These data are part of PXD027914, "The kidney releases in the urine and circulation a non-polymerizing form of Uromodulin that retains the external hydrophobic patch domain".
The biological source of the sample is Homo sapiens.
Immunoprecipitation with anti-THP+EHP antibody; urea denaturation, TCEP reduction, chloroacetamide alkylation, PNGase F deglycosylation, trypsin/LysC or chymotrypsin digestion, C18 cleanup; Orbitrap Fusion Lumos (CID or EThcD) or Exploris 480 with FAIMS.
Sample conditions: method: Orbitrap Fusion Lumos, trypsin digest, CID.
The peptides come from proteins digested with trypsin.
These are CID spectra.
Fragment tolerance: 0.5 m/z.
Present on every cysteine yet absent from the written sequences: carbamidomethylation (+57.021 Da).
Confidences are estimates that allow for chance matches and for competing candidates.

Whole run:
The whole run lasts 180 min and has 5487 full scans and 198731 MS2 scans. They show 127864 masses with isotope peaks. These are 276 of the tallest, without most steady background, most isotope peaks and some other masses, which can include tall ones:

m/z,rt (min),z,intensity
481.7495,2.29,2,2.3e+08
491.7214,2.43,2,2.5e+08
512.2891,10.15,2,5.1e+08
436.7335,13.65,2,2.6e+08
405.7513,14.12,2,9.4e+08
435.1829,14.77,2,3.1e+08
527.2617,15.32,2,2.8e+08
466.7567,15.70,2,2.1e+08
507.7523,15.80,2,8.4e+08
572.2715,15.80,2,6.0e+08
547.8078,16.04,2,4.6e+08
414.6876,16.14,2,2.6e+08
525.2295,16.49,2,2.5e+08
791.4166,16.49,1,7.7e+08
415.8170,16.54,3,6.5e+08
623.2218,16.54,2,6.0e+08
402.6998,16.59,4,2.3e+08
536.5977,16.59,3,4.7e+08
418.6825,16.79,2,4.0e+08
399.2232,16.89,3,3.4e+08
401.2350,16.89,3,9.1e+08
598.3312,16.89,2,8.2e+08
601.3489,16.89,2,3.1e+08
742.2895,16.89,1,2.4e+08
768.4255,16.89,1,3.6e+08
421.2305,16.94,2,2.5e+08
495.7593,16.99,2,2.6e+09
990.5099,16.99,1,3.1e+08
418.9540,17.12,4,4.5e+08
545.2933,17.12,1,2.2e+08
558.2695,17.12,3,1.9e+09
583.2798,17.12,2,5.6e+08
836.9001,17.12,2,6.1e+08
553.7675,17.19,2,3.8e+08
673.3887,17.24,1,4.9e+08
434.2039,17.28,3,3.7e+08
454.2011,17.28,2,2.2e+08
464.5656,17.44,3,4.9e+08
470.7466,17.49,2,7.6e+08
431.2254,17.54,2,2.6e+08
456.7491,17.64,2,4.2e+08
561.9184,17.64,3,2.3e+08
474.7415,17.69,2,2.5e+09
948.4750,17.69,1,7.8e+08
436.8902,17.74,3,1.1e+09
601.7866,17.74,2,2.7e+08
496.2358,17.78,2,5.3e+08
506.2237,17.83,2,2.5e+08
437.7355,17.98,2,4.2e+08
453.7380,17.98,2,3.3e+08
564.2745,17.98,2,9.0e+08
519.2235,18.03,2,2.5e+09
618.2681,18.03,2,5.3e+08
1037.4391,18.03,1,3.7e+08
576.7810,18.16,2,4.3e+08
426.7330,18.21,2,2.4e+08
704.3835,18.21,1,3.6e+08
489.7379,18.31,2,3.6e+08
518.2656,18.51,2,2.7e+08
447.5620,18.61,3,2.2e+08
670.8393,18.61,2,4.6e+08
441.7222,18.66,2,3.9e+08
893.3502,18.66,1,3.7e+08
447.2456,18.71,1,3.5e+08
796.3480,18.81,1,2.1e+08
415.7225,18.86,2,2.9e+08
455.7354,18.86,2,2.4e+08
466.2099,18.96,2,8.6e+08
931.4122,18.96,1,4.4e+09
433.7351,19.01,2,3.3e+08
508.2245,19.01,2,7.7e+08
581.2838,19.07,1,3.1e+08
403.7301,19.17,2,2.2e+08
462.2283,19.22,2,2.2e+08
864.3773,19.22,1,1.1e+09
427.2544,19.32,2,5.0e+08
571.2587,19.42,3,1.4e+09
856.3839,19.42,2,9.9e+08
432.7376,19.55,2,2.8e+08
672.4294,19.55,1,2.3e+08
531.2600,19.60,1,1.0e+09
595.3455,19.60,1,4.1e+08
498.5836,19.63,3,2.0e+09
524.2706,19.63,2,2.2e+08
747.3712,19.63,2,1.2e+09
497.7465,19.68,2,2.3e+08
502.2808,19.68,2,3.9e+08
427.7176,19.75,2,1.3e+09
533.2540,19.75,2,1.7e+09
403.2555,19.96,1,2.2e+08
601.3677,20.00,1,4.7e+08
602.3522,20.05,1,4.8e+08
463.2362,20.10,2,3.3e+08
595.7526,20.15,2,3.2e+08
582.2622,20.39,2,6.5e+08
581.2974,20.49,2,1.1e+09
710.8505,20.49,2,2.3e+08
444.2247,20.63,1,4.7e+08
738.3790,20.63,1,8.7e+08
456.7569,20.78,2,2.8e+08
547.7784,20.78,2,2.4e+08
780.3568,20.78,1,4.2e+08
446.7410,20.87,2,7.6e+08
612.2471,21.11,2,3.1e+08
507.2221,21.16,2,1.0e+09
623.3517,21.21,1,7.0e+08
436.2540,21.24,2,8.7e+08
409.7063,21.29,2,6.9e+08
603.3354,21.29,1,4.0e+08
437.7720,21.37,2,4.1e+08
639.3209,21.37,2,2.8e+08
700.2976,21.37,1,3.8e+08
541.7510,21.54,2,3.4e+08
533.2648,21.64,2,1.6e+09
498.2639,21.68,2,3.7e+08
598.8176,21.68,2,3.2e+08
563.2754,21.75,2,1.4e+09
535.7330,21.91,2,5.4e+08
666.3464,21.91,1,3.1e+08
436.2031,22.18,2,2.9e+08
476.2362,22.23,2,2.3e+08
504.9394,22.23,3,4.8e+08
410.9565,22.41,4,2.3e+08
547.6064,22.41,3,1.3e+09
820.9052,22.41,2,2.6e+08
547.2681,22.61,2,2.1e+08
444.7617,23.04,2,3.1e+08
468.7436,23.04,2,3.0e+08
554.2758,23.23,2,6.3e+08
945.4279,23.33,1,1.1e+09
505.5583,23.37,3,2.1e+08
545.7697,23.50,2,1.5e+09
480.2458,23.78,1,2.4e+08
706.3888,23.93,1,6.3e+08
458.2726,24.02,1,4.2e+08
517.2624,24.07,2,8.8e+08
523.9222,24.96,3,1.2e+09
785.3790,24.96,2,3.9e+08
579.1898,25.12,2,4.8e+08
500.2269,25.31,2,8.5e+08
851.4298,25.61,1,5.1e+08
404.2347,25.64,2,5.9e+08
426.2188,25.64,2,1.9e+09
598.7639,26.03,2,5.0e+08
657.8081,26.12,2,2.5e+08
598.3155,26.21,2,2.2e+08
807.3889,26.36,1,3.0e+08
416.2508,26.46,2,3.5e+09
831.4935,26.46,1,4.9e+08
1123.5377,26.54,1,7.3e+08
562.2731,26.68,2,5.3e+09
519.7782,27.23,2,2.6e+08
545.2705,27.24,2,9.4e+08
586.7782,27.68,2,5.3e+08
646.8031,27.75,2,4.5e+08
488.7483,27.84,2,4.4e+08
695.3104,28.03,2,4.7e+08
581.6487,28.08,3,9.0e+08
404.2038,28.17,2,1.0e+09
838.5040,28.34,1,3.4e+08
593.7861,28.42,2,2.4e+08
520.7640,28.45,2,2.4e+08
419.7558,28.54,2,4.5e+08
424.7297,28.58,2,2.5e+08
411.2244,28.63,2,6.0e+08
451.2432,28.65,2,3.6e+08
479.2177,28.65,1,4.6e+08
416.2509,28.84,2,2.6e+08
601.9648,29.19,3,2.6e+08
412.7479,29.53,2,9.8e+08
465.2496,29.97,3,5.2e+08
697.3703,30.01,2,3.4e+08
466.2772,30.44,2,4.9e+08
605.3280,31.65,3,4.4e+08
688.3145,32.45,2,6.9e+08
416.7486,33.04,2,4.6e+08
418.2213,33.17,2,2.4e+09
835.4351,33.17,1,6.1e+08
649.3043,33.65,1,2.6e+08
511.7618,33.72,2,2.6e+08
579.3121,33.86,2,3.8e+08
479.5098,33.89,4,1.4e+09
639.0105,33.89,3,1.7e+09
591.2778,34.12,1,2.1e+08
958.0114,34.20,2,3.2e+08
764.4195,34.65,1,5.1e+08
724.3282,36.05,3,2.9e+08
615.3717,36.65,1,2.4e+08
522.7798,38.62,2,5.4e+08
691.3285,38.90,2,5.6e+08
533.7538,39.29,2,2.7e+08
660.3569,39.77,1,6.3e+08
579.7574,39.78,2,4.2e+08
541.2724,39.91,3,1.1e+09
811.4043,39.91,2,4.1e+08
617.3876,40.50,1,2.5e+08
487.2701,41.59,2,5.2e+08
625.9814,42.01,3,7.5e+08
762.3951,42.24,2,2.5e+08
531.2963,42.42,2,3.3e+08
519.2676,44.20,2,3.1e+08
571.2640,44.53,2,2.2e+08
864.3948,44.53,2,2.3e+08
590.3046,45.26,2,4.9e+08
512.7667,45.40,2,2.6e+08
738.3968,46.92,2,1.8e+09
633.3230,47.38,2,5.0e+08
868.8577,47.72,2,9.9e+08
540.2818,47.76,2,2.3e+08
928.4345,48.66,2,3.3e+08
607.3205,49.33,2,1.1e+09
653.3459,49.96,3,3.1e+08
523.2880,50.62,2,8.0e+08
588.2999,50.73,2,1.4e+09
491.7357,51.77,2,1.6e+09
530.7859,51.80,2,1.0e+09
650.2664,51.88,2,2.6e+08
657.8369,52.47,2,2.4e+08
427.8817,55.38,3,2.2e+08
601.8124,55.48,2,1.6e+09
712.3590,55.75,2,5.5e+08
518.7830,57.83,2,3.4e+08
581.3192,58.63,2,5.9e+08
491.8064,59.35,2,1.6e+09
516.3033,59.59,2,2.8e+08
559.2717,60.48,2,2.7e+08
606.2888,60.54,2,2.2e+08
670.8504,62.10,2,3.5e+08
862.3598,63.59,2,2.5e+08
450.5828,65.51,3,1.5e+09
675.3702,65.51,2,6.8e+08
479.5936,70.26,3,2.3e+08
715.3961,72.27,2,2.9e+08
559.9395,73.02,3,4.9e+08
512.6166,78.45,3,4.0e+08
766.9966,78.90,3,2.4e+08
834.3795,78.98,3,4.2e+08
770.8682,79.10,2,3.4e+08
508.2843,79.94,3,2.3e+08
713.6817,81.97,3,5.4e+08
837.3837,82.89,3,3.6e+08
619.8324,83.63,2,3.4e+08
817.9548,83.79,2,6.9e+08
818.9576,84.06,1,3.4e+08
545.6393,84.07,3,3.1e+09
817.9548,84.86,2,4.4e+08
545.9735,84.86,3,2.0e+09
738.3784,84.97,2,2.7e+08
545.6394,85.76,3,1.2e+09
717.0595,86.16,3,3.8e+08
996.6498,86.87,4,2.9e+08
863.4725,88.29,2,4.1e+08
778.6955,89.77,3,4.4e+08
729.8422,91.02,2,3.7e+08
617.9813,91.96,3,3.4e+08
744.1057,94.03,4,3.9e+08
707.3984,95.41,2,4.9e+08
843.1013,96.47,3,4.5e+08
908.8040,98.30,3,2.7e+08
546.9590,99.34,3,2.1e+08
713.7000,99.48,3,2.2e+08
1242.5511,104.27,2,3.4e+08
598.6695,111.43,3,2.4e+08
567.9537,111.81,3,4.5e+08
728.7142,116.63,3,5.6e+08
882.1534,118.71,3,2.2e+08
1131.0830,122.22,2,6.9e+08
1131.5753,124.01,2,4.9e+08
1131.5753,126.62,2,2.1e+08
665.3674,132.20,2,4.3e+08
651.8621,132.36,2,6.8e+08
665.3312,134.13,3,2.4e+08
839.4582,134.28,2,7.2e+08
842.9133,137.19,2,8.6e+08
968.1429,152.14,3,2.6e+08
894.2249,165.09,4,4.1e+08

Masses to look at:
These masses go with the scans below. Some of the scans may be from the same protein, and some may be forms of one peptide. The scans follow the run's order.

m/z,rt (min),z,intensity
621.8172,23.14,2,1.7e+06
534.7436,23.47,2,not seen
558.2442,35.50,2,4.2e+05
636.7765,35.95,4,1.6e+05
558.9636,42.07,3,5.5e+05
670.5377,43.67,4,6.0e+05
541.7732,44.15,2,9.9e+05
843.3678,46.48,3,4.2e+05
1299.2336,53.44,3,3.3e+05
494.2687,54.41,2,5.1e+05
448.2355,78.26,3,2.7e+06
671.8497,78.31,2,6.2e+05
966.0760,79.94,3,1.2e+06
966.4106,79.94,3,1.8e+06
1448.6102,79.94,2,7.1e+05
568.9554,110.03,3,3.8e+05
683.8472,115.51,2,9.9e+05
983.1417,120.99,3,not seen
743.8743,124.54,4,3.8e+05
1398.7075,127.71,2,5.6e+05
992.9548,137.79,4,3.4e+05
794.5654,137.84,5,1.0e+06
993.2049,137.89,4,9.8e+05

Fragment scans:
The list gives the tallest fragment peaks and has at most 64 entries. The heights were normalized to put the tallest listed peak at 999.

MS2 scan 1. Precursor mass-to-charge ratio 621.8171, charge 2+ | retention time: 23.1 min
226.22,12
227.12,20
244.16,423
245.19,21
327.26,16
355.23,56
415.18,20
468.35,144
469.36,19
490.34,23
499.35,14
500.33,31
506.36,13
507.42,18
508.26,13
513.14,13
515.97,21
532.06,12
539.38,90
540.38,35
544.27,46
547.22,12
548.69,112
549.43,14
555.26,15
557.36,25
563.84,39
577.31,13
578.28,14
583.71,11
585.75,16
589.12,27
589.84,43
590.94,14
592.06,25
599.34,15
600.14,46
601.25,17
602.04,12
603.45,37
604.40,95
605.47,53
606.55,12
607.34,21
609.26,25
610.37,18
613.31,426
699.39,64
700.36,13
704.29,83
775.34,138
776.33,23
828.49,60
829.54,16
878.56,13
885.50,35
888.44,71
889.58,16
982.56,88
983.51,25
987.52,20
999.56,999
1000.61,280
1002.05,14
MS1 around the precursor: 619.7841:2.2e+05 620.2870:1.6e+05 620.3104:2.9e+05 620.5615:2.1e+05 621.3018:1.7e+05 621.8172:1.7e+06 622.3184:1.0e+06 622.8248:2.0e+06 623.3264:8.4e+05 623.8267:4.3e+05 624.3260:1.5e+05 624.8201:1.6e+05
Call: RVVIACEGNPQ (99%)
From: Ribonuclease 4 (RNASE4, P34096)
Explained peaks: y(2) 244.16; y(5) 544.27; y(6) 704.29; y(7) 775.34; y(8) 888.44; b(3) 355.23; b(4) 468.35; b(5) 539.38; b(6) 699.39; b(7) 828.49; b(8) 885.50; b(9) 999.56; b(9)++ 500.33; b(10)++ 548.69; b(9)-NH3 982.56; b(4) iso1 469.36; b(5) iso1 540.38; b(6) iso1 700.36; y(7) iso1 776.33; b(7) iso1 829.54; y(8) iso1 889.58; b(9)-NH3 iso1 983.51; b(9) iso1 1000.61

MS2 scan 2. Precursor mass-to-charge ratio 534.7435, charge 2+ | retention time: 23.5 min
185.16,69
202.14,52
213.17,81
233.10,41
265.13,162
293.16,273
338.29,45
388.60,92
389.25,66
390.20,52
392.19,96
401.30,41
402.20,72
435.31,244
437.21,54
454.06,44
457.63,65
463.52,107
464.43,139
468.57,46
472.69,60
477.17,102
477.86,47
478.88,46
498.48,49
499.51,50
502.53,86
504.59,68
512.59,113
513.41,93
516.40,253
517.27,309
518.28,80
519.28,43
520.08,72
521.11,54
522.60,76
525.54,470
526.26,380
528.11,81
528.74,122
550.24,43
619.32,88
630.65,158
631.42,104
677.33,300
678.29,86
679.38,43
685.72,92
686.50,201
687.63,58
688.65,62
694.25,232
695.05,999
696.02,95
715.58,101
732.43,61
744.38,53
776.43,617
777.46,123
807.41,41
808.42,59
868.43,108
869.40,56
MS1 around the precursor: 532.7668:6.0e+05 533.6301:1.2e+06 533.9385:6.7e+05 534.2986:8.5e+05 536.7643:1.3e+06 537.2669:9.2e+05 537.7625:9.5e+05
Call: YEVCDVQR (95%)
From: Ephrin type-B receptor 4 (EPHB4, P54760)
Explained peaks: y(3) 402.20; y(4) 517.27; y(5) 677.33; y(6) 776.43; b(2) 293.16; b(3) 392.19; a(2) 265.13; parent-H2O++ 525.54; y(4) iso1 518.28; y(5) iso1 678.29; y(6) iso1 777.46

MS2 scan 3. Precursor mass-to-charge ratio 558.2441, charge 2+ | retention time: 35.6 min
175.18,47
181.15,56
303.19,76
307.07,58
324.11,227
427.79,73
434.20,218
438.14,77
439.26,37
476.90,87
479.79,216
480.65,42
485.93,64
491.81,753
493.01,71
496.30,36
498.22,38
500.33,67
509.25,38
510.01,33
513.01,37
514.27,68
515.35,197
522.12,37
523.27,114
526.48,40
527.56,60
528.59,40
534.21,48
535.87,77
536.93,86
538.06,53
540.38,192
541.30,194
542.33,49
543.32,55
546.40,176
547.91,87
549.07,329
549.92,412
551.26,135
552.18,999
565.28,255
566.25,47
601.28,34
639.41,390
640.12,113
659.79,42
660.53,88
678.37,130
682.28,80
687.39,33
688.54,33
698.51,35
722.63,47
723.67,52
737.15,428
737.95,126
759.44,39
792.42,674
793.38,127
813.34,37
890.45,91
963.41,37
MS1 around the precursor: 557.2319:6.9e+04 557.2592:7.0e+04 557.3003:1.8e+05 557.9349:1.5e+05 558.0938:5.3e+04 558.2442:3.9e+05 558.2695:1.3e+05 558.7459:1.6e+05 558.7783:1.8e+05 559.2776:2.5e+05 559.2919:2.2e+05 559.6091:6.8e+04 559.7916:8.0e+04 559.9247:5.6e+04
Call: YCNLMMQR (99%)
From: Ribonuclease 4 (RNASE4, P34096)
Explained peaks: y(1) 175.18; y(2) 303.19; y(3) 434.20; y(4) 565.28; y(5) 678.37; y(6) 792.42; y(7)++ 476.90; b(2) 324.11; b(3) 438.14; b(4) 551.26; b(5) 682.28; b(6) 813.34; b(4)-NH3 534.21; a(4) 523.27; parent-H2O++ 549.07; y(4) iso1 566.25; y(6) iso1 793.38

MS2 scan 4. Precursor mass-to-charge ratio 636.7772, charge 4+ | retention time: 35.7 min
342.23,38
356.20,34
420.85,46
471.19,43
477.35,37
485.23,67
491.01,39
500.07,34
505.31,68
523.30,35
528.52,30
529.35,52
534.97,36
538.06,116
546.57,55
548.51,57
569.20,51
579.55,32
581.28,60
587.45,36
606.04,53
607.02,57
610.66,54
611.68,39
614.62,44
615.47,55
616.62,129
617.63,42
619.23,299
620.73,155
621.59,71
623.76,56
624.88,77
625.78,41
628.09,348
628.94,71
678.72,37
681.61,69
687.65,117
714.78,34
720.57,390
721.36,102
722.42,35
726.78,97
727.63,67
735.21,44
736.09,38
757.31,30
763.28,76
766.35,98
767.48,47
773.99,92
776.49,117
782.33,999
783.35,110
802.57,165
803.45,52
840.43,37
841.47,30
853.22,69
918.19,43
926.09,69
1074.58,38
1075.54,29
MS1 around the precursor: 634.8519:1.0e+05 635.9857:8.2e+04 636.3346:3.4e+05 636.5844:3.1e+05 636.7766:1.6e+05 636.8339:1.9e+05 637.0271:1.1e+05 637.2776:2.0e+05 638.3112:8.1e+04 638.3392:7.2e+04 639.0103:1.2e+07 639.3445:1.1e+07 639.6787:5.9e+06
Call: [-17.0265]-QHVHPEETGGSDRYCNLM[+15.9949]MQR (50%); else [-17.0265]-QHVHPEETGGSDRYCNLMM[+15.9949]QR (50%)
The peaks do not settle the modification site.
From: Ribonuclease 4 (RNASE4, P34096)
Explained peaks (best match): y(4) 581.28; y(12)++ 773.99; y(13)++ 802.57; y(17)+++ 687.65; y(19)+++ 766.35; b(4) 485.23; b(7) 840.43; b(12)-NH3++ or b(12)-H2O++ 620.73

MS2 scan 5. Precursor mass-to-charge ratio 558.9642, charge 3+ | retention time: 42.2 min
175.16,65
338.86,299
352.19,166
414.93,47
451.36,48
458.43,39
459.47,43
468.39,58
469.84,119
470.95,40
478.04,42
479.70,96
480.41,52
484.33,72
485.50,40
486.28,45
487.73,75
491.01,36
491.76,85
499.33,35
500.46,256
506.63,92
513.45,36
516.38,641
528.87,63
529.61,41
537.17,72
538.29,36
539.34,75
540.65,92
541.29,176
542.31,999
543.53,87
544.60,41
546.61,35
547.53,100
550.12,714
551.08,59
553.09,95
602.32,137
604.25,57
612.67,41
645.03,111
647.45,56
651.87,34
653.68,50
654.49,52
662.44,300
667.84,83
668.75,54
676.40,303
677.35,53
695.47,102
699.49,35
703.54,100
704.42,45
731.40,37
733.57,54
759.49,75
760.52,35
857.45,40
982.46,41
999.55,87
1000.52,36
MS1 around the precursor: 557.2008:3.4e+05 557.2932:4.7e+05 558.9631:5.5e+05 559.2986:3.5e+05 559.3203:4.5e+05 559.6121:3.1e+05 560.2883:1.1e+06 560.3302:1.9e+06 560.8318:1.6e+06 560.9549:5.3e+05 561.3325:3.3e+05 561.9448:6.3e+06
Compared with scan 1, this peptide measures about 432.25 Da heavier. Recurring here: scan 1's b(4), b(5), b(6), b(9) and b(9)++. Moved by the same mass: scan 1's y(2) to 676.40 (y(6) here).
Call: RVVIACEGNPQVPVH (99%)
From: Ribonuclease 4 (RNASE4, P34096)
Explained peaks: y(3) 352.19; y(6) 676.40; y(6)++ 338.86; b(4) 468.39; b(5) 539.34; b(6) 699.49; b(7)++ 414.93; b(9) 999.55; b(9)++ 500.46; b(12)++ 662.44; y(9)-H2O++ 479.70; parent-H2O+++ 553.09; y(6) iso1 677.35; b(9) iso1 1000.52

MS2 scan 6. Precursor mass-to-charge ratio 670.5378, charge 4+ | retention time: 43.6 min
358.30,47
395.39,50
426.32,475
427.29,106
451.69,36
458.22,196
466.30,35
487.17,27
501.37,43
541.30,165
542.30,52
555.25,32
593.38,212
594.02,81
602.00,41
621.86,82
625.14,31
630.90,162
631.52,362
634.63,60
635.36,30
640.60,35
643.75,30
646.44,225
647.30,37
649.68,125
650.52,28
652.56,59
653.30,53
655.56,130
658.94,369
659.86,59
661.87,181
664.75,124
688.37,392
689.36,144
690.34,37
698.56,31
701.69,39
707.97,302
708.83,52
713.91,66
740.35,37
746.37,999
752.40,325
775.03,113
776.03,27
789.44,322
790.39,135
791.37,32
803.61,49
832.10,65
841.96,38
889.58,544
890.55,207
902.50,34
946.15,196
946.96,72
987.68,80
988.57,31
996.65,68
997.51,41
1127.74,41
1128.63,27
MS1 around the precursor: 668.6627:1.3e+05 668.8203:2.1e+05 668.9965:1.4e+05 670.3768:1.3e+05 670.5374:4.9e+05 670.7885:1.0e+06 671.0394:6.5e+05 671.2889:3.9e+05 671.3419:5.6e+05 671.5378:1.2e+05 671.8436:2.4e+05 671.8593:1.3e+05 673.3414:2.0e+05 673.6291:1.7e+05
Call: CRECRPGGSCAPCGGDLTFDPGPR (90%)
From: Ephrin type-B receptor 4 (EPHB4, P54760)
Explained peaks: y(4) 426.32; y(5) 541.30; y(6) 688.37; y(7) 789.44; y(8) 902.50; b(13)++ 775.03; b(15)++ 832.10; b(16)++ 889.58; b(16)+++ 593.38; b(17)++ 946.15; b(18)++ 996.65; b(18)+++ 664.75; b(20)+++ 752.40; b(18)-H2O++ 987.68; y(12)++ or b(11)++ 646.44; y(4) iso1 427.29; y(5) iso1 542.30; y(6) iso1 689.36; y(7) iso1 790.39

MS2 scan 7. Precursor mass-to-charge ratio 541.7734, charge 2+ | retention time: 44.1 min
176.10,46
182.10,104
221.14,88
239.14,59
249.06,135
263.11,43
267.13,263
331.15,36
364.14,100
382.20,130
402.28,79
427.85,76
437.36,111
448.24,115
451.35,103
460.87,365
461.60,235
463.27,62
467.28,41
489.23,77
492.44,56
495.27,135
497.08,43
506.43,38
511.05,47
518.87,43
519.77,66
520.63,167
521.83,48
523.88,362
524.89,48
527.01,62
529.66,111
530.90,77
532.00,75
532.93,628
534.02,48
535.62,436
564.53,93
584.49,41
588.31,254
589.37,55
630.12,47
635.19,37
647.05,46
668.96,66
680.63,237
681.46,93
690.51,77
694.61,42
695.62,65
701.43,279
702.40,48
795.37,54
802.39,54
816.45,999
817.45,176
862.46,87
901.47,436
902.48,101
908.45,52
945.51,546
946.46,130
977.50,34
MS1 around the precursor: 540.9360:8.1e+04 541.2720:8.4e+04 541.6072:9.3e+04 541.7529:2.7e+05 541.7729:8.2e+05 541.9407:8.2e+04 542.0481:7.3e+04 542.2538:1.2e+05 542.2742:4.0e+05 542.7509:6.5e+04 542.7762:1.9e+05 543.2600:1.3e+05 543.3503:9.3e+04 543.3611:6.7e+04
Call: HEDIWNIR (99%)
From: Ribonuclease 4 (RNASE4, P34096)
Explained peaks: y(3) 402.28; y(4) 588.31; y(5) 701.43; y(6) 816.45; y(7) 945.51; b(2) 267.13; b(3) 382.20; b(4) 495.27; b(6) 795.37; b(7) 908.45; b(2)-H2O 249.06; b(3)-H2O 364.14; a(2) 239.14; a(4) 467.28; parent-H2O++ 532.93; y(4) iso1 589.37; y(5) iso1 702.40; y(6) iso1 817.45; y(7) iso1 946.46

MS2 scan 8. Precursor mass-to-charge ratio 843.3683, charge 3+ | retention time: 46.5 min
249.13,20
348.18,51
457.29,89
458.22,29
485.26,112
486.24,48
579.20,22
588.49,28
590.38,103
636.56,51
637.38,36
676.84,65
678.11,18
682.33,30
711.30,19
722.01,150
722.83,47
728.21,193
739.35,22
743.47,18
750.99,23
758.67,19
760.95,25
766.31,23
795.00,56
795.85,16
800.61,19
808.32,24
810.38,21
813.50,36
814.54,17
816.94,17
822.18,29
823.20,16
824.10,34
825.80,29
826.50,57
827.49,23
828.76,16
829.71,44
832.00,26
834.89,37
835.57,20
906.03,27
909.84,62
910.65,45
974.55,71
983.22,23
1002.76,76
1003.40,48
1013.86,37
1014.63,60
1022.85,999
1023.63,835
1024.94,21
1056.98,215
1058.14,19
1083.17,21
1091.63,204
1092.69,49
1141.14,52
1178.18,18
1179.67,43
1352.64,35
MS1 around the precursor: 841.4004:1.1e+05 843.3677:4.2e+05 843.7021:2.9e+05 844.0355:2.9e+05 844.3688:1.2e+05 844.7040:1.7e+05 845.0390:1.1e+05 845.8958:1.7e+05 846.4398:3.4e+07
Call: [-17.0265]-QHVHPEETGGSDRYCNLMMQR (90%)
From: Ribonuclease 4 (RNASE4, P34096)
Explained peaks: y(17)++ 1022.85; b(2) 249.13; b(3) 348.18; b(4) 485.26; b(6) 711.30; y(18)-H2O+++ or y(18)-NH3+++ 722.01; b(4) iso1 486.24

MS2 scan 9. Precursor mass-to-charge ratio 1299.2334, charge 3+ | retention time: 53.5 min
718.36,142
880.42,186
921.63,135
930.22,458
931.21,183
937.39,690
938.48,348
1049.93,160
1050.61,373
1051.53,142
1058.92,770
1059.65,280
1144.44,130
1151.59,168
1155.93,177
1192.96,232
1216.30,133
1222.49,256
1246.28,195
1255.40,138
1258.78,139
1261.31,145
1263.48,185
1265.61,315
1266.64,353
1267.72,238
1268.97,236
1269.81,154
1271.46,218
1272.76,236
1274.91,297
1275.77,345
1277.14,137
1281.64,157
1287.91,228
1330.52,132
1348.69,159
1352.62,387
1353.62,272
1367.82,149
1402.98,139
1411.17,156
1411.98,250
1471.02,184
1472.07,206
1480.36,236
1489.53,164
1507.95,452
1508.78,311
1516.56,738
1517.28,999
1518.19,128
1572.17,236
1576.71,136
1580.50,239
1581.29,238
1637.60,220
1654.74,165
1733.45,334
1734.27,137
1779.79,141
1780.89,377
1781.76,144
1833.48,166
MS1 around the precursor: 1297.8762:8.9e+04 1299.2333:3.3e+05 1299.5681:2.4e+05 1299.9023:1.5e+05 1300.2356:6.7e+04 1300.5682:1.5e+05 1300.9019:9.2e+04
Call: ACAQGTFKPLSGEGSCQPCPAN[+0.9840]SHSNTIGSAVCQCR (75%); else ACAQGTFKPLSGEGSCQPCPANSHSNTIGSAVCQCR via the M+1 peak (10%); else ACAQGTFKPLSGEGSCQ[+0.9840]PCPANSHSNTIGSAVCQCR (5%)
From: Ephrin type-B receptor 4 (EPHB4, P54760)
Explained peaks (best match): y(7) 880.42; y(8) 937.39; y(9) 1050.61; y(10) 1151.59; y(11) 1265.61; y(12) 1352.62; y(13) 1489.53; y(14) 1576.71; y(23)++ 1274.91; y(26)++ 1411.98; y(28)++ 1516.56; y(32)++ 1733.45; y(34)+++ 1222.49; b(17) 1779.79; b(24)++ 1272.76; b(28)++ 1480.36; b(32)++ 1637.60; b(7)-H2O 718.36; b(18)-H2O++ or y(17)++ 930.22; y(19)++ or b(31)+++ 1058.92; y(24)-H2O++ or b(13)-NH3 1330.52; y(8) iso1 938.48; y(9) iso1 1051.53; y(12) iso1 1353.62

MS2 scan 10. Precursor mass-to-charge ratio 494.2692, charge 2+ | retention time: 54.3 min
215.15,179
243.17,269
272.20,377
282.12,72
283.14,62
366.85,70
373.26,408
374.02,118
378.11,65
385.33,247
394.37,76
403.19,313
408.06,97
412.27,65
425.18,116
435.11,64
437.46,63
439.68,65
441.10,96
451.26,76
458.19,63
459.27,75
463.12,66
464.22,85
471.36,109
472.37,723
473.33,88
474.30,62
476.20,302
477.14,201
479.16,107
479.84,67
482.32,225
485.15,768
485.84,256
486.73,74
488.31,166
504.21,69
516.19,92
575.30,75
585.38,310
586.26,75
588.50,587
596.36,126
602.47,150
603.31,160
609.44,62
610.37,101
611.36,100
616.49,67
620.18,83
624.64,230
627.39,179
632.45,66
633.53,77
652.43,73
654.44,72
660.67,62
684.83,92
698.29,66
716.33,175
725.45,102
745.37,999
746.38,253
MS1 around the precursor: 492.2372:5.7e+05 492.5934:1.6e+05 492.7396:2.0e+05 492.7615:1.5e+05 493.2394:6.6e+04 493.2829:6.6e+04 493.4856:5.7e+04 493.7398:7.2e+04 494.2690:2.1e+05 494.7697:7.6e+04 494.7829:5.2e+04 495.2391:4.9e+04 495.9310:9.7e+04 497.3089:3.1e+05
Call: LECLSLPR (99%)
From: Ephrin type-B receptor 4 (EPHB4, P54760)
Explained peaks: y(2) 272.20; y(3) 385.33; y(4) 472.37; y(5) 585.38; y(6) 745.37; y(6)++ 373.26; b(2) 243.17; b(3) 403.19; b(4) 516.19; b(5) 603.31; b(6) 716.33; b(6)-H2O 698.29; a(2) 215.15; a(4) 488.31; a(5) 575.30; parent-H2O++ 485.15; y(4) iso1 473.33; y(5) iso1 586.26; y(6) iso1 746.38

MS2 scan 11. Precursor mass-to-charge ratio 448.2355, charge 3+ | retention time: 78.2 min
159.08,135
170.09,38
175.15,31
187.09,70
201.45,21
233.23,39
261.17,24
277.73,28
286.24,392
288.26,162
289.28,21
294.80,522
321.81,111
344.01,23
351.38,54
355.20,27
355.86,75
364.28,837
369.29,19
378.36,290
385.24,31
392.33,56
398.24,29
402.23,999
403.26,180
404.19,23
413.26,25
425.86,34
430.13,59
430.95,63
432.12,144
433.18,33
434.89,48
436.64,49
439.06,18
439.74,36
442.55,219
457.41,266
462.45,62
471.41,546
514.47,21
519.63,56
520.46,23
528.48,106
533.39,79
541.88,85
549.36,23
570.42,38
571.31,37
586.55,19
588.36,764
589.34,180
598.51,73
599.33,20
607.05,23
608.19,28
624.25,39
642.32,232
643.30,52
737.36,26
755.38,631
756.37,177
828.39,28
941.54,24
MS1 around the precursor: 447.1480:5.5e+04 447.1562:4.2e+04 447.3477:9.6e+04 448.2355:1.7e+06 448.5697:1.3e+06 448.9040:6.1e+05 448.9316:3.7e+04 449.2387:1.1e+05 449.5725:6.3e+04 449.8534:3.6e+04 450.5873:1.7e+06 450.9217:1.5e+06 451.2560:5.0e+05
Relative to scan 7, this peptide measures about 260.15 Da heavier. Shared peaks include that scan's y(3) and y(4). Moved by the same mass: scan 7's b(3) to 642.32 (b(5) here), b(4) to 755.38 (b(6) here).
Call: FIHEDIWNIR (99%)
From: Ribonuclease 4 (RNASE4, P34096)
Explained peaks: y(1) 175.15; y(2) 288.26; y(3) 402.23; y(4) 588.36; y(4)++ 294.80; y(5)++ 351.38; y(8)++ 541.88; y(9)++ 598.51; b(2) 261.17; b(3) 398.24; b(5) 642.32; b(5)++ 321.81; b(6) 755.38; b(6)++ 378.36; b(7) 941.54; b(7)++ 471.41; b(8)++ 528.48; y(3)-NH3 385.24; b(6)-H2O 737.36; a(2) 233.23; parent-H2O+++ 442.55; Imm-W 159.08; y(3) iso1 403.26; y(4) iso1 589.34; b(5) iso1 643.30; b(6) iso1 756.37

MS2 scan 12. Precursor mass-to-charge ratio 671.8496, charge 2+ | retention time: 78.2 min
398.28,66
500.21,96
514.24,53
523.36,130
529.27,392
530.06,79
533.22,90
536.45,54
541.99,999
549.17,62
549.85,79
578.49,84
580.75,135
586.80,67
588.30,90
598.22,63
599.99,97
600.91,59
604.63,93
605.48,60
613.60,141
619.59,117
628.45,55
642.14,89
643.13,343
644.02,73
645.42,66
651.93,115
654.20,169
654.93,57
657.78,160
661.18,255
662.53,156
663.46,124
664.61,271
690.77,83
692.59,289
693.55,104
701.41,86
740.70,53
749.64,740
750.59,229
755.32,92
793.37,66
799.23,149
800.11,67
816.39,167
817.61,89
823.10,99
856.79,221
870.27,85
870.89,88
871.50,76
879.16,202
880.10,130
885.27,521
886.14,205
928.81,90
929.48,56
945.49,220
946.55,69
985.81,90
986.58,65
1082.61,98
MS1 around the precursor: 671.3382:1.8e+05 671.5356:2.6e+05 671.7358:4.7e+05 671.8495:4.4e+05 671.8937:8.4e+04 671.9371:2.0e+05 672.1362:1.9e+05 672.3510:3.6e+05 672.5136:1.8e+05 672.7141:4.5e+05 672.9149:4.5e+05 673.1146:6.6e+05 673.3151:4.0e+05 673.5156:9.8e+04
The same neutral mass as scan 11, at another charge and at about the same time. Shared peaks include that scan's b(3), b(5), b(6), y(4), y(8)++ and y(9)++.
Call: FIHEDIWNIR (99%)
From: Ribonuclease 4 (RNASE4, P34096)
Explained peaks: y(4) 588.30; y(5) 701.41; y(6) 816.39; y(7) 945.49; y(8) 1082.61; y(8)++ 541.99; y(9)++ 598.22; b(3) 398.28; b(5) 642.14; b(6) 755.32; y(7) iso1 946.55

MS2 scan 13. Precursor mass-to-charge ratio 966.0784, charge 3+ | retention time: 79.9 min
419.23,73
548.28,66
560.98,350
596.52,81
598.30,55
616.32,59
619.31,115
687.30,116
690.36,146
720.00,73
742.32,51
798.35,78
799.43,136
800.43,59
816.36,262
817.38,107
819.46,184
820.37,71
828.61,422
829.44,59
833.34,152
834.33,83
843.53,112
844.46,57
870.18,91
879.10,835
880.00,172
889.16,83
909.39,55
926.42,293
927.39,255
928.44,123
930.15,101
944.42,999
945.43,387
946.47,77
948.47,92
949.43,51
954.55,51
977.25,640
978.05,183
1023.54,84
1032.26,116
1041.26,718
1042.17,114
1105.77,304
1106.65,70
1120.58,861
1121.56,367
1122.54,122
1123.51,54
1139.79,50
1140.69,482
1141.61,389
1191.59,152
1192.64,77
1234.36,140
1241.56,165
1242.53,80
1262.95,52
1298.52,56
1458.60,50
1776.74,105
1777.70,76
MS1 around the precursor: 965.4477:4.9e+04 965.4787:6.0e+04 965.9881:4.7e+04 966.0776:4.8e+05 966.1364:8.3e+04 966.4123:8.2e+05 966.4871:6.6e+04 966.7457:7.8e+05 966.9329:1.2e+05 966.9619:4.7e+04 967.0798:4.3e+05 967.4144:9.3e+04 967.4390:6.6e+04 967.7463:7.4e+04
Call: EDGQWAEQPVTGCSCAPGFEAAEGNTK (99%)
From: Ephrin type-B receptor 4 (EPHB4, P54760)
Explained peaks: y(4) 419.23; y(5) 548.28; y(6) 619.31; y(7) 690.36; y(8) 819.46; y(10) 1023.54; y(11) 1120.58; y(11)++ 560.98; y(12) 1191.59; y(12)++ 596.52; y(14)++ 720.00; y(16)++ 828.61; y(17)++ 879.10; y(19)++ 977.25; y(20)++ 1041.26; y(21)++ 1105.77; y(23)++ 1234.36; b(5) 616.32; b(6) 687.30; b(7) 816.36; b(8) 944.42; b(11) 1241.56; b(12) 1298.52; b(13) 1458.60; b(16) 1776.74; b(16)++ 889.16; b(21)++ 1139.79; y(9)-H2O 948.47; b(5)-H2O 598.30; b(7)-H2O 798.35; b(8)-H2O 926.42; b(10) or y(22)++ 1140.69; b(7) iso1 817.38; y(8) iso1 820.37; b(8) iso1 945.43; y(11) iso1 1121.56; y(12) iso1 1192.64; b(11) iso1 1242.53; b(16) iso1 1777.70

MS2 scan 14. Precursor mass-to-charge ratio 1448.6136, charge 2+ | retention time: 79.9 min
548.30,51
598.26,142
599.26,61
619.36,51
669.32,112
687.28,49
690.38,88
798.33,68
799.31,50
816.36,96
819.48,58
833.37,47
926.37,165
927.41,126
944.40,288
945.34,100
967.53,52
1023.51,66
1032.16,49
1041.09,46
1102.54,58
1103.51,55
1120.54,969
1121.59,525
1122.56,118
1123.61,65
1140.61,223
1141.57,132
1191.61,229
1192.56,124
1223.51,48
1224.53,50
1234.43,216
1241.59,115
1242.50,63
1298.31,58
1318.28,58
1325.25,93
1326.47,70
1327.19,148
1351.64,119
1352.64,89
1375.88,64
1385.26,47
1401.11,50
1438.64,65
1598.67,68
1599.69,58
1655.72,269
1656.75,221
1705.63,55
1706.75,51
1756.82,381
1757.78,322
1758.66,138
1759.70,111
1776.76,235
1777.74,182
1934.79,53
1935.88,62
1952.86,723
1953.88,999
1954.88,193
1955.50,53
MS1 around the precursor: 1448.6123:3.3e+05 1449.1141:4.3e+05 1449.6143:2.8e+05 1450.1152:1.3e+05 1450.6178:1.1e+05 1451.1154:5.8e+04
The same neutral mass as scan 13, in a different charge state and at about the same time. Shared peaks include scan 13's y(5), y(6), y(7), y(8), y(11), y(12), y(20)++ and y(23)++.
Call: EDGQWAEQPVTGCSCAPGFEAAEGNTK (99%)
From: Ephrin type-B receptor 4 (EPHB4, P54760)
Explained peaks: y(5) 548.30; y(6) 619.36; y(7) 690.38; y(8) 819.48; y(11) 1120.54; y(12) 1191.61; y(13) 1351.64; y(14) 1438.64; y(15) 1598.67; y(16) 1655.72; y(17) 1756.82; y(19) 1952.86; y(20)++ 1041.09; y(23)++ 1234.43; y(24)++ 1298.31; b(6) 687.28; b(7) 816.36; b(8) 944.40; b(10) 1140.61; b(11) 1241.59; b(15) 1705.63; b(16) 1776.76; y(11)-H2O 1102.54; y(19)-H2O 1934.79; y(20)-H2O++ 1032.16; b(5)-H2O 598.26; b(6)-H2O 669.32; b(7)-H2O 798.33; b(8)-H2O 926.37; b(11)-H2O 1223.51; b(11)-NH3 1224.53; b(8) iso1 945.34; y(11) iso1 1121.59; b(10) iso1 1141.57; y(12) iso1 1192.56; b(11) iso1 1242.50; y(13) iso1 1352.64; y(15) iso1 1599.69; y(16) iso1 1656.75; b(15) iso1 1706.75; y(17) iso1 1757.78; b(16) iso1 1777.74; y(19) iso1 1953.88

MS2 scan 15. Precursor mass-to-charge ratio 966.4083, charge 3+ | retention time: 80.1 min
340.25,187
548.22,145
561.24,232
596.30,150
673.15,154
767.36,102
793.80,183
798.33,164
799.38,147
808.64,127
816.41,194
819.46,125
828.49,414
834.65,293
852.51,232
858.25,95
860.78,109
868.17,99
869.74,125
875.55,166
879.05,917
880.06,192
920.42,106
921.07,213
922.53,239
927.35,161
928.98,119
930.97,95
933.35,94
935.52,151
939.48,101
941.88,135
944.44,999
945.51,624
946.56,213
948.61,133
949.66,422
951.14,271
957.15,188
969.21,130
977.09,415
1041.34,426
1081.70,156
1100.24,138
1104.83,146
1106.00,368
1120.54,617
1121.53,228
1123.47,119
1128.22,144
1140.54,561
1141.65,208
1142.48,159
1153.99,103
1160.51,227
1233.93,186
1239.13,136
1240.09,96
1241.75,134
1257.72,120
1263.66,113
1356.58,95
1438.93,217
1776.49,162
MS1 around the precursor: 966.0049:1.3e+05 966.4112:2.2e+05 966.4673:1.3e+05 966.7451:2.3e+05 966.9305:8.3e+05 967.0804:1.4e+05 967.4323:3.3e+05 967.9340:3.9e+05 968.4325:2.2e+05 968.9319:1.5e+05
Call: EDGQWAEQ[+0.9840]PVTGCSCAPGFEAAEGNTK (50%); else EDGQWAEQPVTGCSCAPGFEAAEGNTK via the M+1 peak (35%)
Either deamidation, or the instrument picked a heavier isotope.
From: Ephrin type-B receptor 4 (EPHB4, P54760)
Explained peaks (best match): y(8) 819.46; y(11) 1120.54; y(16)++ 828.49; y(17)++ 879.05; y(19)++ 977.09; y(20)++ 1041.34; y(21)++ 1106.00; b(7) 816.41; b(20)++ 1104.83; y(9)-H2O 948.61; y(11) iso1 1121.53

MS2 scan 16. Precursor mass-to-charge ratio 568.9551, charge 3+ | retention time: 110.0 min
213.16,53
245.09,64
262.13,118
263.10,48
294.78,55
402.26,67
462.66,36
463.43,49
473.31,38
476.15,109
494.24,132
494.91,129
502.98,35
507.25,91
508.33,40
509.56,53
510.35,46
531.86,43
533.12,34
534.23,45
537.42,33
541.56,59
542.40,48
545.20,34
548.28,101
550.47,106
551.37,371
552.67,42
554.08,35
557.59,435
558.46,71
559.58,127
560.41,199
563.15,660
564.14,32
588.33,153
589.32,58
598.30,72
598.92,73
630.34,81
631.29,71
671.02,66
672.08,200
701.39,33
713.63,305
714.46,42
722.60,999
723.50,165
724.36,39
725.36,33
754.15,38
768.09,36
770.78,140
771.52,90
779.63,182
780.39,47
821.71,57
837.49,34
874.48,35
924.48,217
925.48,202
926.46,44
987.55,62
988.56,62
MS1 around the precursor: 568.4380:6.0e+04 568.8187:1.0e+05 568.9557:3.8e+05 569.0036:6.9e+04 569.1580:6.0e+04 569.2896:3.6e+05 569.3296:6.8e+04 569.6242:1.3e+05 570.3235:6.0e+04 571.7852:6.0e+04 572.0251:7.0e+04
Against scan 11, the neutral mass is about 362.16 Da heavier. Shared peaks include scan 11's y(3), y(4) and y(9)++. Moved by the same mass, divided by the ion's charge: scan 11's b(6)++ to 559.58 (b(9)++ here), y(8)++ to 722.60 (y(11)++ here).
Call: FNTFIHEDIWNIR (99%)
From: Ribonuclease 4 (RNASE4, P34096)
Explained peaks: y(3) 402.26; y(4) 588.33; y(5) 701.39; y(7)++ 473.31; y(9)++ 598.30; y(10)++ 672.08; y(11)++ 722.60; y(12)++ 779.63; b(2) 262.13; b(9)++ 559.58; y(11)-H2O++ 713.63; b(2)-NH3 245.09; b(9)-H2O++ 550.47; parent-H2O+++ 563.15; y(4) iso1 589.32

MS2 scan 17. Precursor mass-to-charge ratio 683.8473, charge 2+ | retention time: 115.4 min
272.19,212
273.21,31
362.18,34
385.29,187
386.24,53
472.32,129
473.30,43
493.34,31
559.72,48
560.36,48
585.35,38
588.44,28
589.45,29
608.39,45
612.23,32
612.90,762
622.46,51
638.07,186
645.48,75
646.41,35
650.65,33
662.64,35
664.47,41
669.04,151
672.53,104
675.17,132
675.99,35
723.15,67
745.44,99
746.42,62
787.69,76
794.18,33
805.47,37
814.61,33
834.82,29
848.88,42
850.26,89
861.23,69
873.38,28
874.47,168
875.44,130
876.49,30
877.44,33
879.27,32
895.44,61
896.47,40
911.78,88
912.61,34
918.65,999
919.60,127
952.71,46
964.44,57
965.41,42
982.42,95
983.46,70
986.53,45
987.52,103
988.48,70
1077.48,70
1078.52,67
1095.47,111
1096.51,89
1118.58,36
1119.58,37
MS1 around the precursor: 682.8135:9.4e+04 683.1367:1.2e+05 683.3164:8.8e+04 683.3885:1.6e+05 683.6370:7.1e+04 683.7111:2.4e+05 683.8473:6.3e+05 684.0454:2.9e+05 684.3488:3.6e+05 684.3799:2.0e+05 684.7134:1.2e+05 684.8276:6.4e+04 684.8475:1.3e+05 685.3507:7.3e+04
Against scan 10, this peptide measures about 379.16 Da heavier. The peaks in common include scan 10's y(2), y(3), y(4), y(5) and y(6). Shifted by that mass: scan 10's b(4) to 895.44 (b(7) here), b(5) to 982.42 (b(8) here), b(6) to 1095.47 (b(9) here).
Call: FTMLECLSLPR (99%)
From: Ephrin type-B receptor 4 (EPHB4, P54760)
Explained peaks: y(2) 272.19; y(3) 385.29; y(4) 472.32; y(5) 585.35; y(6) 745.44; y(7) 874.47; y(8) 987.52; y(9) 1118.58; b(4) 493.34; b(7) 895.44; b(8) 982.42; b(9) 1095.47; b(3)-H2O 362.18; b(7)-H2O 877.44; b(8)-H2O 964.44; b(9)-H2O 1077.48; parent-H2O++ 675.17; y(3) iso1 386.24; y(4) iso1 473.30; y(6) iso1 746.42; b(7) iso1 896.47; b(8)-H2O iso1 965.41; b(8) iso1 983.46; y(8) iso1 988.48; b(9) iso1 1096.51

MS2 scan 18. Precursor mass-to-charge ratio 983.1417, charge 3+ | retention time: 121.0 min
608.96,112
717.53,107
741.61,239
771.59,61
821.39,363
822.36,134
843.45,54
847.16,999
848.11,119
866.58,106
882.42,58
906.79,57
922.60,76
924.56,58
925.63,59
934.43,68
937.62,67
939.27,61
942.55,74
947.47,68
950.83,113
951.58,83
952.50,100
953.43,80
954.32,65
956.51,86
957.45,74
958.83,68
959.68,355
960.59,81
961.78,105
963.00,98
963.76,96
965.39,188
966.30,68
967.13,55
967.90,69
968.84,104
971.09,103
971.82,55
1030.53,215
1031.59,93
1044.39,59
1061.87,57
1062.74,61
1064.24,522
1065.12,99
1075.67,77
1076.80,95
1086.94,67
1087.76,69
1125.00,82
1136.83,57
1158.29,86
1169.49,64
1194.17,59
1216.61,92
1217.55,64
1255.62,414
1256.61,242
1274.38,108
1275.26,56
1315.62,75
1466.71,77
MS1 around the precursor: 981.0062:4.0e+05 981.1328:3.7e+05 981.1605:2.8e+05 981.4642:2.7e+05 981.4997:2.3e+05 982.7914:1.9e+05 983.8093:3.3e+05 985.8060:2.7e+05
Call: DVYSN[+0.9840]LSHLPGAPGGPPAPQGLPYCPER (75%)
From: Beta-1,4-galactosyltransferase 3 (B4GALT3, O60512), if the peptide is right
Explained peaks: y(6) 821.39; y(7) 934.43; y(10) 1216.61; y(10)++ 608.96; y(13)++ 741.61; y(16)++ 847.16; y(17)++ 882.42; y(19)++ 959.68; b(9) 1030.53; b(12) 1255.62; b(15) 1466.71; b(18)++ 866.58; b(22)++ 1064.24; b(24)++ 1194.17; b(25)++ 1274.38; y(6) iso1 822.36; b(9) iso1 1031.59; y(10) iso1 1217.55; b(12) iso1 1256.61

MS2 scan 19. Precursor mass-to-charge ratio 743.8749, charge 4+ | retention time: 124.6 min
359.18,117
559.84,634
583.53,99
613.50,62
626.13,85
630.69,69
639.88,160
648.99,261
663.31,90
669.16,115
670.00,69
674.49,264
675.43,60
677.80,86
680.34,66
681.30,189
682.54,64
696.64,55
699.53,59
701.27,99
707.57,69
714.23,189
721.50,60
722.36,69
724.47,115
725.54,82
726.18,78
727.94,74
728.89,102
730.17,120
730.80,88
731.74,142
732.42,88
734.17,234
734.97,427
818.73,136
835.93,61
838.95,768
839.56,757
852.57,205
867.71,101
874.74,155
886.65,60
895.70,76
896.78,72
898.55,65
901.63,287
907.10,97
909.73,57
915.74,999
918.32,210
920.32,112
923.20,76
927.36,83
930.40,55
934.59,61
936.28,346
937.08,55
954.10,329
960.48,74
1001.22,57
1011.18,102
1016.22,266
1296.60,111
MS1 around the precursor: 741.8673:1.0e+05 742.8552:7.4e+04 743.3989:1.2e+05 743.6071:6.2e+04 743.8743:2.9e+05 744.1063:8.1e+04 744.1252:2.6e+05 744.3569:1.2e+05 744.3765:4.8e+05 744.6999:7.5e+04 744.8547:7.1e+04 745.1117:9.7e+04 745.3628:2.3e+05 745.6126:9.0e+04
Call: LN[+0.9840]GSSLHLEWSAPLESGGREDLTYALR (80%)
From: Ephrin type-B receptor 4 (EPHB4, P54760), if the peptide is right
Explained peaks: y(3) 359.18; y(11)++ 626.13; y(13)++ 734.17; y(15)++ 838.95; y(15)+++ 559.84; y(16)++ 874.74; y(16)+++ 583.53; y(17)++ 918.32; y(18)++ 1011.18; y(18)+++ 674.49; y(23)+++ 867.71; y(25)+++ 915.74; y(26)+++ 954.10; b(11)++ 613.50; b(12) 1296.60; b(12)++ 648.99; b(15)++ 818.73; b(9)-H2O 934.59

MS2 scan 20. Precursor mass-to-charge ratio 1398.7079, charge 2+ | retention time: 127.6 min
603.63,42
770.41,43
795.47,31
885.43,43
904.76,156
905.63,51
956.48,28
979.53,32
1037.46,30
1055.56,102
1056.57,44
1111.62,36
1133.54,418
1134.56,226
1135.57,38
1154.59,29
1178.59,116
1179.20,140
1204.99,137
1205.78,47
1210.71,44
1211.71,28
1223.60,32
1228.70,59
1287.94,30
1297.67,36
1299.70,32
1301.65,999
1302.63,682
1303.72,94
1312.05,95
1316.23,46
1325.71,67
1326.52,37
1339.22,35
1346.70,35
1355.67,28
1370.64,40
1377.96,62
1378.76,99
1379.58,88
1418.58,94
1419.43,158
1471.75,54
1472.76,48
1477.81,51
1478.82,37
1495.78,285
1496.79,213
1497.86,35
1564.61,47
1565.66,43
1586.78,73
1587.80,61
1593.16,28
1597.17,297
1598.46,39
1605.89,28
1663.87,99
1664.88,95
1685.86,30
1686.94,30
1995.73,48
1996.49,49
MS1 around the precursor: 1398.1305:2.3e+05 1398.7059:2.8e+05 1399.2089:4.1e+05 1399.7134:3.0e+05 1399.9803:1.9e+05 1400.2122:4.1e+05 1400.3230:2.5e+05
Call: ELVVPVAGSCVVDAVPAPGPSPSLYCR (90%)
From: Ephrin type-B receptor 4 (EPHB4, P54760)
Explained peaks: y(6) 795.47; y(8) 979.53; y(10) 1133.54; y(12) 1301.65; y(14) 1471.75; y(15) 1586.78; y(16) 1685.86; y(23)++ 1178.59; b(11) 1111.62; b(12) 1210.71; b(13) 1325.71; b(15) 1495.78; b(17) 1663.87; b(14)-H2O 1378.76; b(15)-H2O 1477.81; a(13) 1297.67; y(10) iso1 1134.56; b(12) iso1 1211.71; y(12) iso1 1302.63; b(13) iso1 1326.52; b(14)-H2O iso1 1379.58; y(14) iso1 1472.76; b(15) iso1 1496.79; y(15) iso1 1587.80; b(17) iso1 1664.88; y(16) iso1 1686.94

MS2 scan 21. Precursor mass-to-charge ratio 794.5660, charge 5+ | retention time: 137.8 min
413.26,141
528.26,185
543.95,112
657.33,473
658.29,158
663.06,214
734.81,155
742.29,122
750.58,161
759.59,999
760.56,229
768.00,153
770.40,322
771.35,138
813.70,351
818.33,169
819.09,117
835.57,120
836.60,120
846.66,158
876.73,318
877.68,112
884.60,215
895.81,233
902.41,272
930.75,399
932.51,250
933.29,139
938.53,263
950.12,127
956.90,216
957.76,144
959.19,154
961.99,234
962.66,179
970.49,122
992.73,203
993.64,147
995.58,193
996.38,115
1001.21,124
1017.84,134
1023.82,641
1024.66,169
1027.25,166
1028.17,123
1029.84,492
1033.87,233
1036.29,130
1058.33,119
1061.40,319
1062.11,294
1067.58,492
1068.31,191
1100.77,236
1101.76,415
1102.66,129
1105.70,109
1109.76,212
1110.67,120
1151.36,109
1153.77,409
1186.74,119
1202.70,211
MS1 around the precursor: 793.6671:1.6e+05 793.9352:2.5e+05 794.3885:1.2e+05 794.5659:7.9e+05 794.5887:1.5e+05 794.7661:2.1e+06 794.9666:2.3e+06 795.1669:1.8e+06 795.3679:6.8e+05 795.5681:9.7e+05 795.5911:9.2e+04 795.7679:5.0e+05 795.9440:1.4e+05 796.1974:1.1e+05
Call: HNLFDDENTAQFVHVSESFPHPGFN[+0.9840]MSLLEN[+0.9840]HTR (85%)
From: Kallikrein-1 (KLK1, P06870)
Explained peaks: y(3) 413.26; y(4) 528.26; y(5) 657.33; y(6) 770.40; y(8) 970.49; y(13)++ 759.59; y(15)++ 876.73; y(16)++ 950.12; y(18)++ 1058.33; y(20)++ 1151.36; y(21)+++ 813.70; b(6) 742.29; b(9)++ 543.95; b(15)++ 884.60; b(17)++ 992.73; b(18)++ 1036.29; b(19)++ 1109.76; b(27)+++ 1029.84; b(28)+++ 1067.58; y(19)++ or y(9) 1101.76; y(5) iso1 658.29; y(6) iso1 771.35

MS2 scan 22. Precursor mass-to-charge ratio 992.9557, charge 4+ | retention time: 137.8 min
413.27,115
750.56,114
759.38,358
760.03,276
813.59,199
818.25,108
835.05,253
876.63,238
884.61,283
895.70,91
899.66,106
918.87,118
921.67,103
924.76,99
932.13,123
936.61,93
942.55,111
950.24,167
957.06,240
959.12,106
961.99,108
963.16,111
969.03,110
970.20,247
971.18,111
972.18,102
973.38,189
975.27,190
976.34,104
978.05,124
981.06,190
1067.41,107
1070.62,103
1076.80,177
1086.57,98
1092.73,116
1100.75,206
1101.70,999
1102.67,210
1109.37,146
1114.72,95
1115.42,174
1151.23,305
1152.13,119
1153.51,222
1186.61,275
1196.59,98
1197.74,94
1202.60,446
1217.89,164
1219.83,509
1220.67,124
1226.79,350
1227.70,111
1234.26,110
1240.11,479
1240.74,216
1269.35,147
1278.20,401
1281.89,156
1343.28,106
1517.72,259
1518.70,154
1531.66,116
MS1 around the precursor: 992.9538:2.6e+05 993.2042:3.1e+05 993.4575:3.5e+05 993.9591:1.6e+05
Same neutral mass as scan 21, in a different charge state and at about the same time. The peaks in common include that scan's b(15)++, b(28)+++, y(3), y(13)++, y(15)++, y(16)++, y(20)++ and y(21)+++.
Call: HNLFDDENTAQFVHVSESFPHPGFN[+0.9840]MSLLEN[+0.9840]HTR (65%)
From: Kallikrein-1 (KLK1, P06870), if the peptide is right
Explained peaks: y(3) 413.27; y(13) 1517.72; y(13)++ 759.38; y(15)++ 876.63; y(16)++ 950.24; y(20)++ 1151.23; y(21)++ 1219.83; y(21)+++ 813.59; y(22)++ 1269.35; y(23)+++ 895.70; y(25)+++ 961.99; y(28)+++ 1076.80; y(30)+++ 1153.51; y(31)+++ 1202.60; y(32)+++ 1240.11; y(33)+++ 1278.20; b(9) 1086.57; b(13) 1531.66; b(14)++ 835.05; b(15)++ 884.61; b(21)++ 1226.79; b(21)+++ 818.25; b(25)+++ 957.06; b(28)+++ 1067.41; y(19)++ or y(9) 1101.70; y(13) iso1 1518.70

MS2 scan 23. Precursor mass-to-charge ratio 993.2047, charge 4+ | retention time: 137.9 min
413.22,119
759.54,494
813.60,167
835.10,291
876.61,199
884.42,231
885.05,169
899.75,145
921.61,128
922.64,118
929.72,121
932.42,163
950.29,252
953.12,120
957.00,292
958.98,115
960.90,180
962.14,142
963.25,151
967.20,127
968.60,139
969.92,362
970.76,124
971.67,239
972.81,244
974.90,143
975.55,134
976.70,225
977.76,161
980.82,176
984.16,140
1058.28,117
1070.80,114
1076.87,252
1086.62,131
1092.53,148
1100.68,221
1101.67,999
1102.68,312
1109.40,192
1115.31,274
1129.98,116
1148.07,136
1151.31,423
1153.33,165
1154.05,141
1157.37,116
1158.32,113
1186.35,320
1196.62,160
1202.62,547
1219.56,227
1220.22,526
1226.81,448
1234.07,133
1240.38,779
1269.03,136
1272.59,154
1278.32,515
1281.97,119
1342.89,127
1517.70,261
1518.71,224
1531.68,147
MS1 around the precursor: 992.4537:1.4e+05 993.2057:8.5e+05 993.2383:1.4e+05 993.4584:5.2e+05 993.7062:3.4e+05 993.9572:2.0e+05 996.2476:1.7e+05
Call: HNLFDDENTAQFVHVSESFPHPGFNMSLLEN[+0.9840]HTR via the M+2 peak (50%); else HNLFDDENTAQFVHVSESFPHPGFN[+0.9840]MSLLENHTR via the M+2 peak (20%); else HNLFDDENTAQFVHVSESFPHPGFNMSLLENHTR via the M+3 peak (5%)
Either deamidation, or the instrument picked a heavier isotope.
From: Kallikrein-1 (KLK1, P06870), if the peptide is right
Explained peaks (best match): y(3) 413.22; y(9) 1101.67; y(21)++ 1219.56; y(22)++ 1269.03; b(9) 1086.62; b(10) 1157.37; b(13) 1531.68; b(14)++ 835.10; b(15)++ 884.42; b(19)++ 1109.40; b(21)++ 1226.81; b(31)+++ 1186.35; y(9) iso1 1102.68

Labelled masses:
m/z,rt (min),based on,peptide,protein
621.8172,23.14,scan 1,RVVIACEGNPQ,RNASE4
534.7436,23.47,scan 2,YEVCDVQR,EPHB4
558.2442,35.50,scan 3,YCNLMMQR,RNASE4
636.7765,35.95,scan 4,[-17.0265]-QHVHPEETGGSDRYCNLM[+15.9949]MQR (site uncertain),RNASE4
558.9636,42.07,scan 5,RVVIACEGNPQVPVH,RNASE4
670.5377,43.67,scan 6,CRECRPGGSCAPCGGDLTFDPGPR,EPHB4
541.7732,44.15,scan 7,HEDIWNIR,RNASE4
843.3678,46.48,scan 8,[-17.0265]-QHVHPEETGGSDRYCNLMMQR,RNASE4
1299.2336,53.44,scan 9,ACAQGTFKPLSGEGSCQPCPAN[+0.9840]SHSNTIGSAVCQCR (modification uncertain),EPHB4
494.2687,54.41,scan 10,LECLSLPR,EPHB4
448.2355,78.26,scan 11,FIHEDIWNIR,RNASE4
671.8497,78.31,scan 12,FIHEDIWNIR,RNASE4
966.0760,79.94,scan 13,EDGQWAEQPVTGCSCAPGFEAAEGNTK,EPHB4
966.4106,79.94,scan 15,EDGQWAEQ[+0.9840]PVTGCSCAPGFEAAEGNTK (uncertain),EPHB4
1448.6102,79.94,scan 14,EDGQWAEQPVTGCSCAPGFEAAEGNTK,EPHB4
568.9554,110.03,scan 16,FNTFIHEDIWNIR,RNASE4
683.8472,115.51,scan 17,FTMLECLSLPR,EPHB4
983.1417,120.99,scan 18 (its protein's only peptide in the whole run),DVYSN[+0.9840]LSHLPGAPGGPPAPQGLPYCPER (uncertain),"B4GALT3, if the peptide is right (rests on one peptide)"
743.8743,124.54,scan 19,LN[+0.9840]GSSLHLEWSAPLESGGREDLTYALR (uncertain),"EPHB4, if the peptide is right"
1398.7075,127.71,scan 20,ELVVPVAGSCVVDAVPAPGPSPSLYCR,EPHB4
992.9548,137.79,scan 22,HNLFDDENTAQFVHVSESFPHPGFN[+0.9840]MSLLEN[+0.9840]HTR (uncertain),"KLK1, if the peptide is right"
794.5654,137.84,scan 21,HNLFDDENTAQFVHVSESFPHPGFN[+0.9840]MSLLEN[+0.9840]HTR,KLK1
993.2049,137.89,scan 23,HNLFDDENTAQFVHVSESFPHPGFNMSLLEN[+0.9840]HTR via the M+2 peak (only a guess),"KLK1, if the peptide is right"

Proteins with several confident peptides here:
- Scans 1, 3, 4, 5, 7, 8, 11, 12 and 16: 7 peptides of Ribonuclease 4 (RNASE4, P34096). These scans cover residues 39-59, 70-82 and 130-144 of its 147 residues.
- Scans 2, 6, 9, 10, 13, 14, 15, 17 and 20: 7 peptides of Ephrin type-B receptor 4 (EPHB4, P54760). These scans cover residues 58-65, 92-102, 214-267, 270-305 and 361-384 of its 987 residues. Scan 19 may belong here too.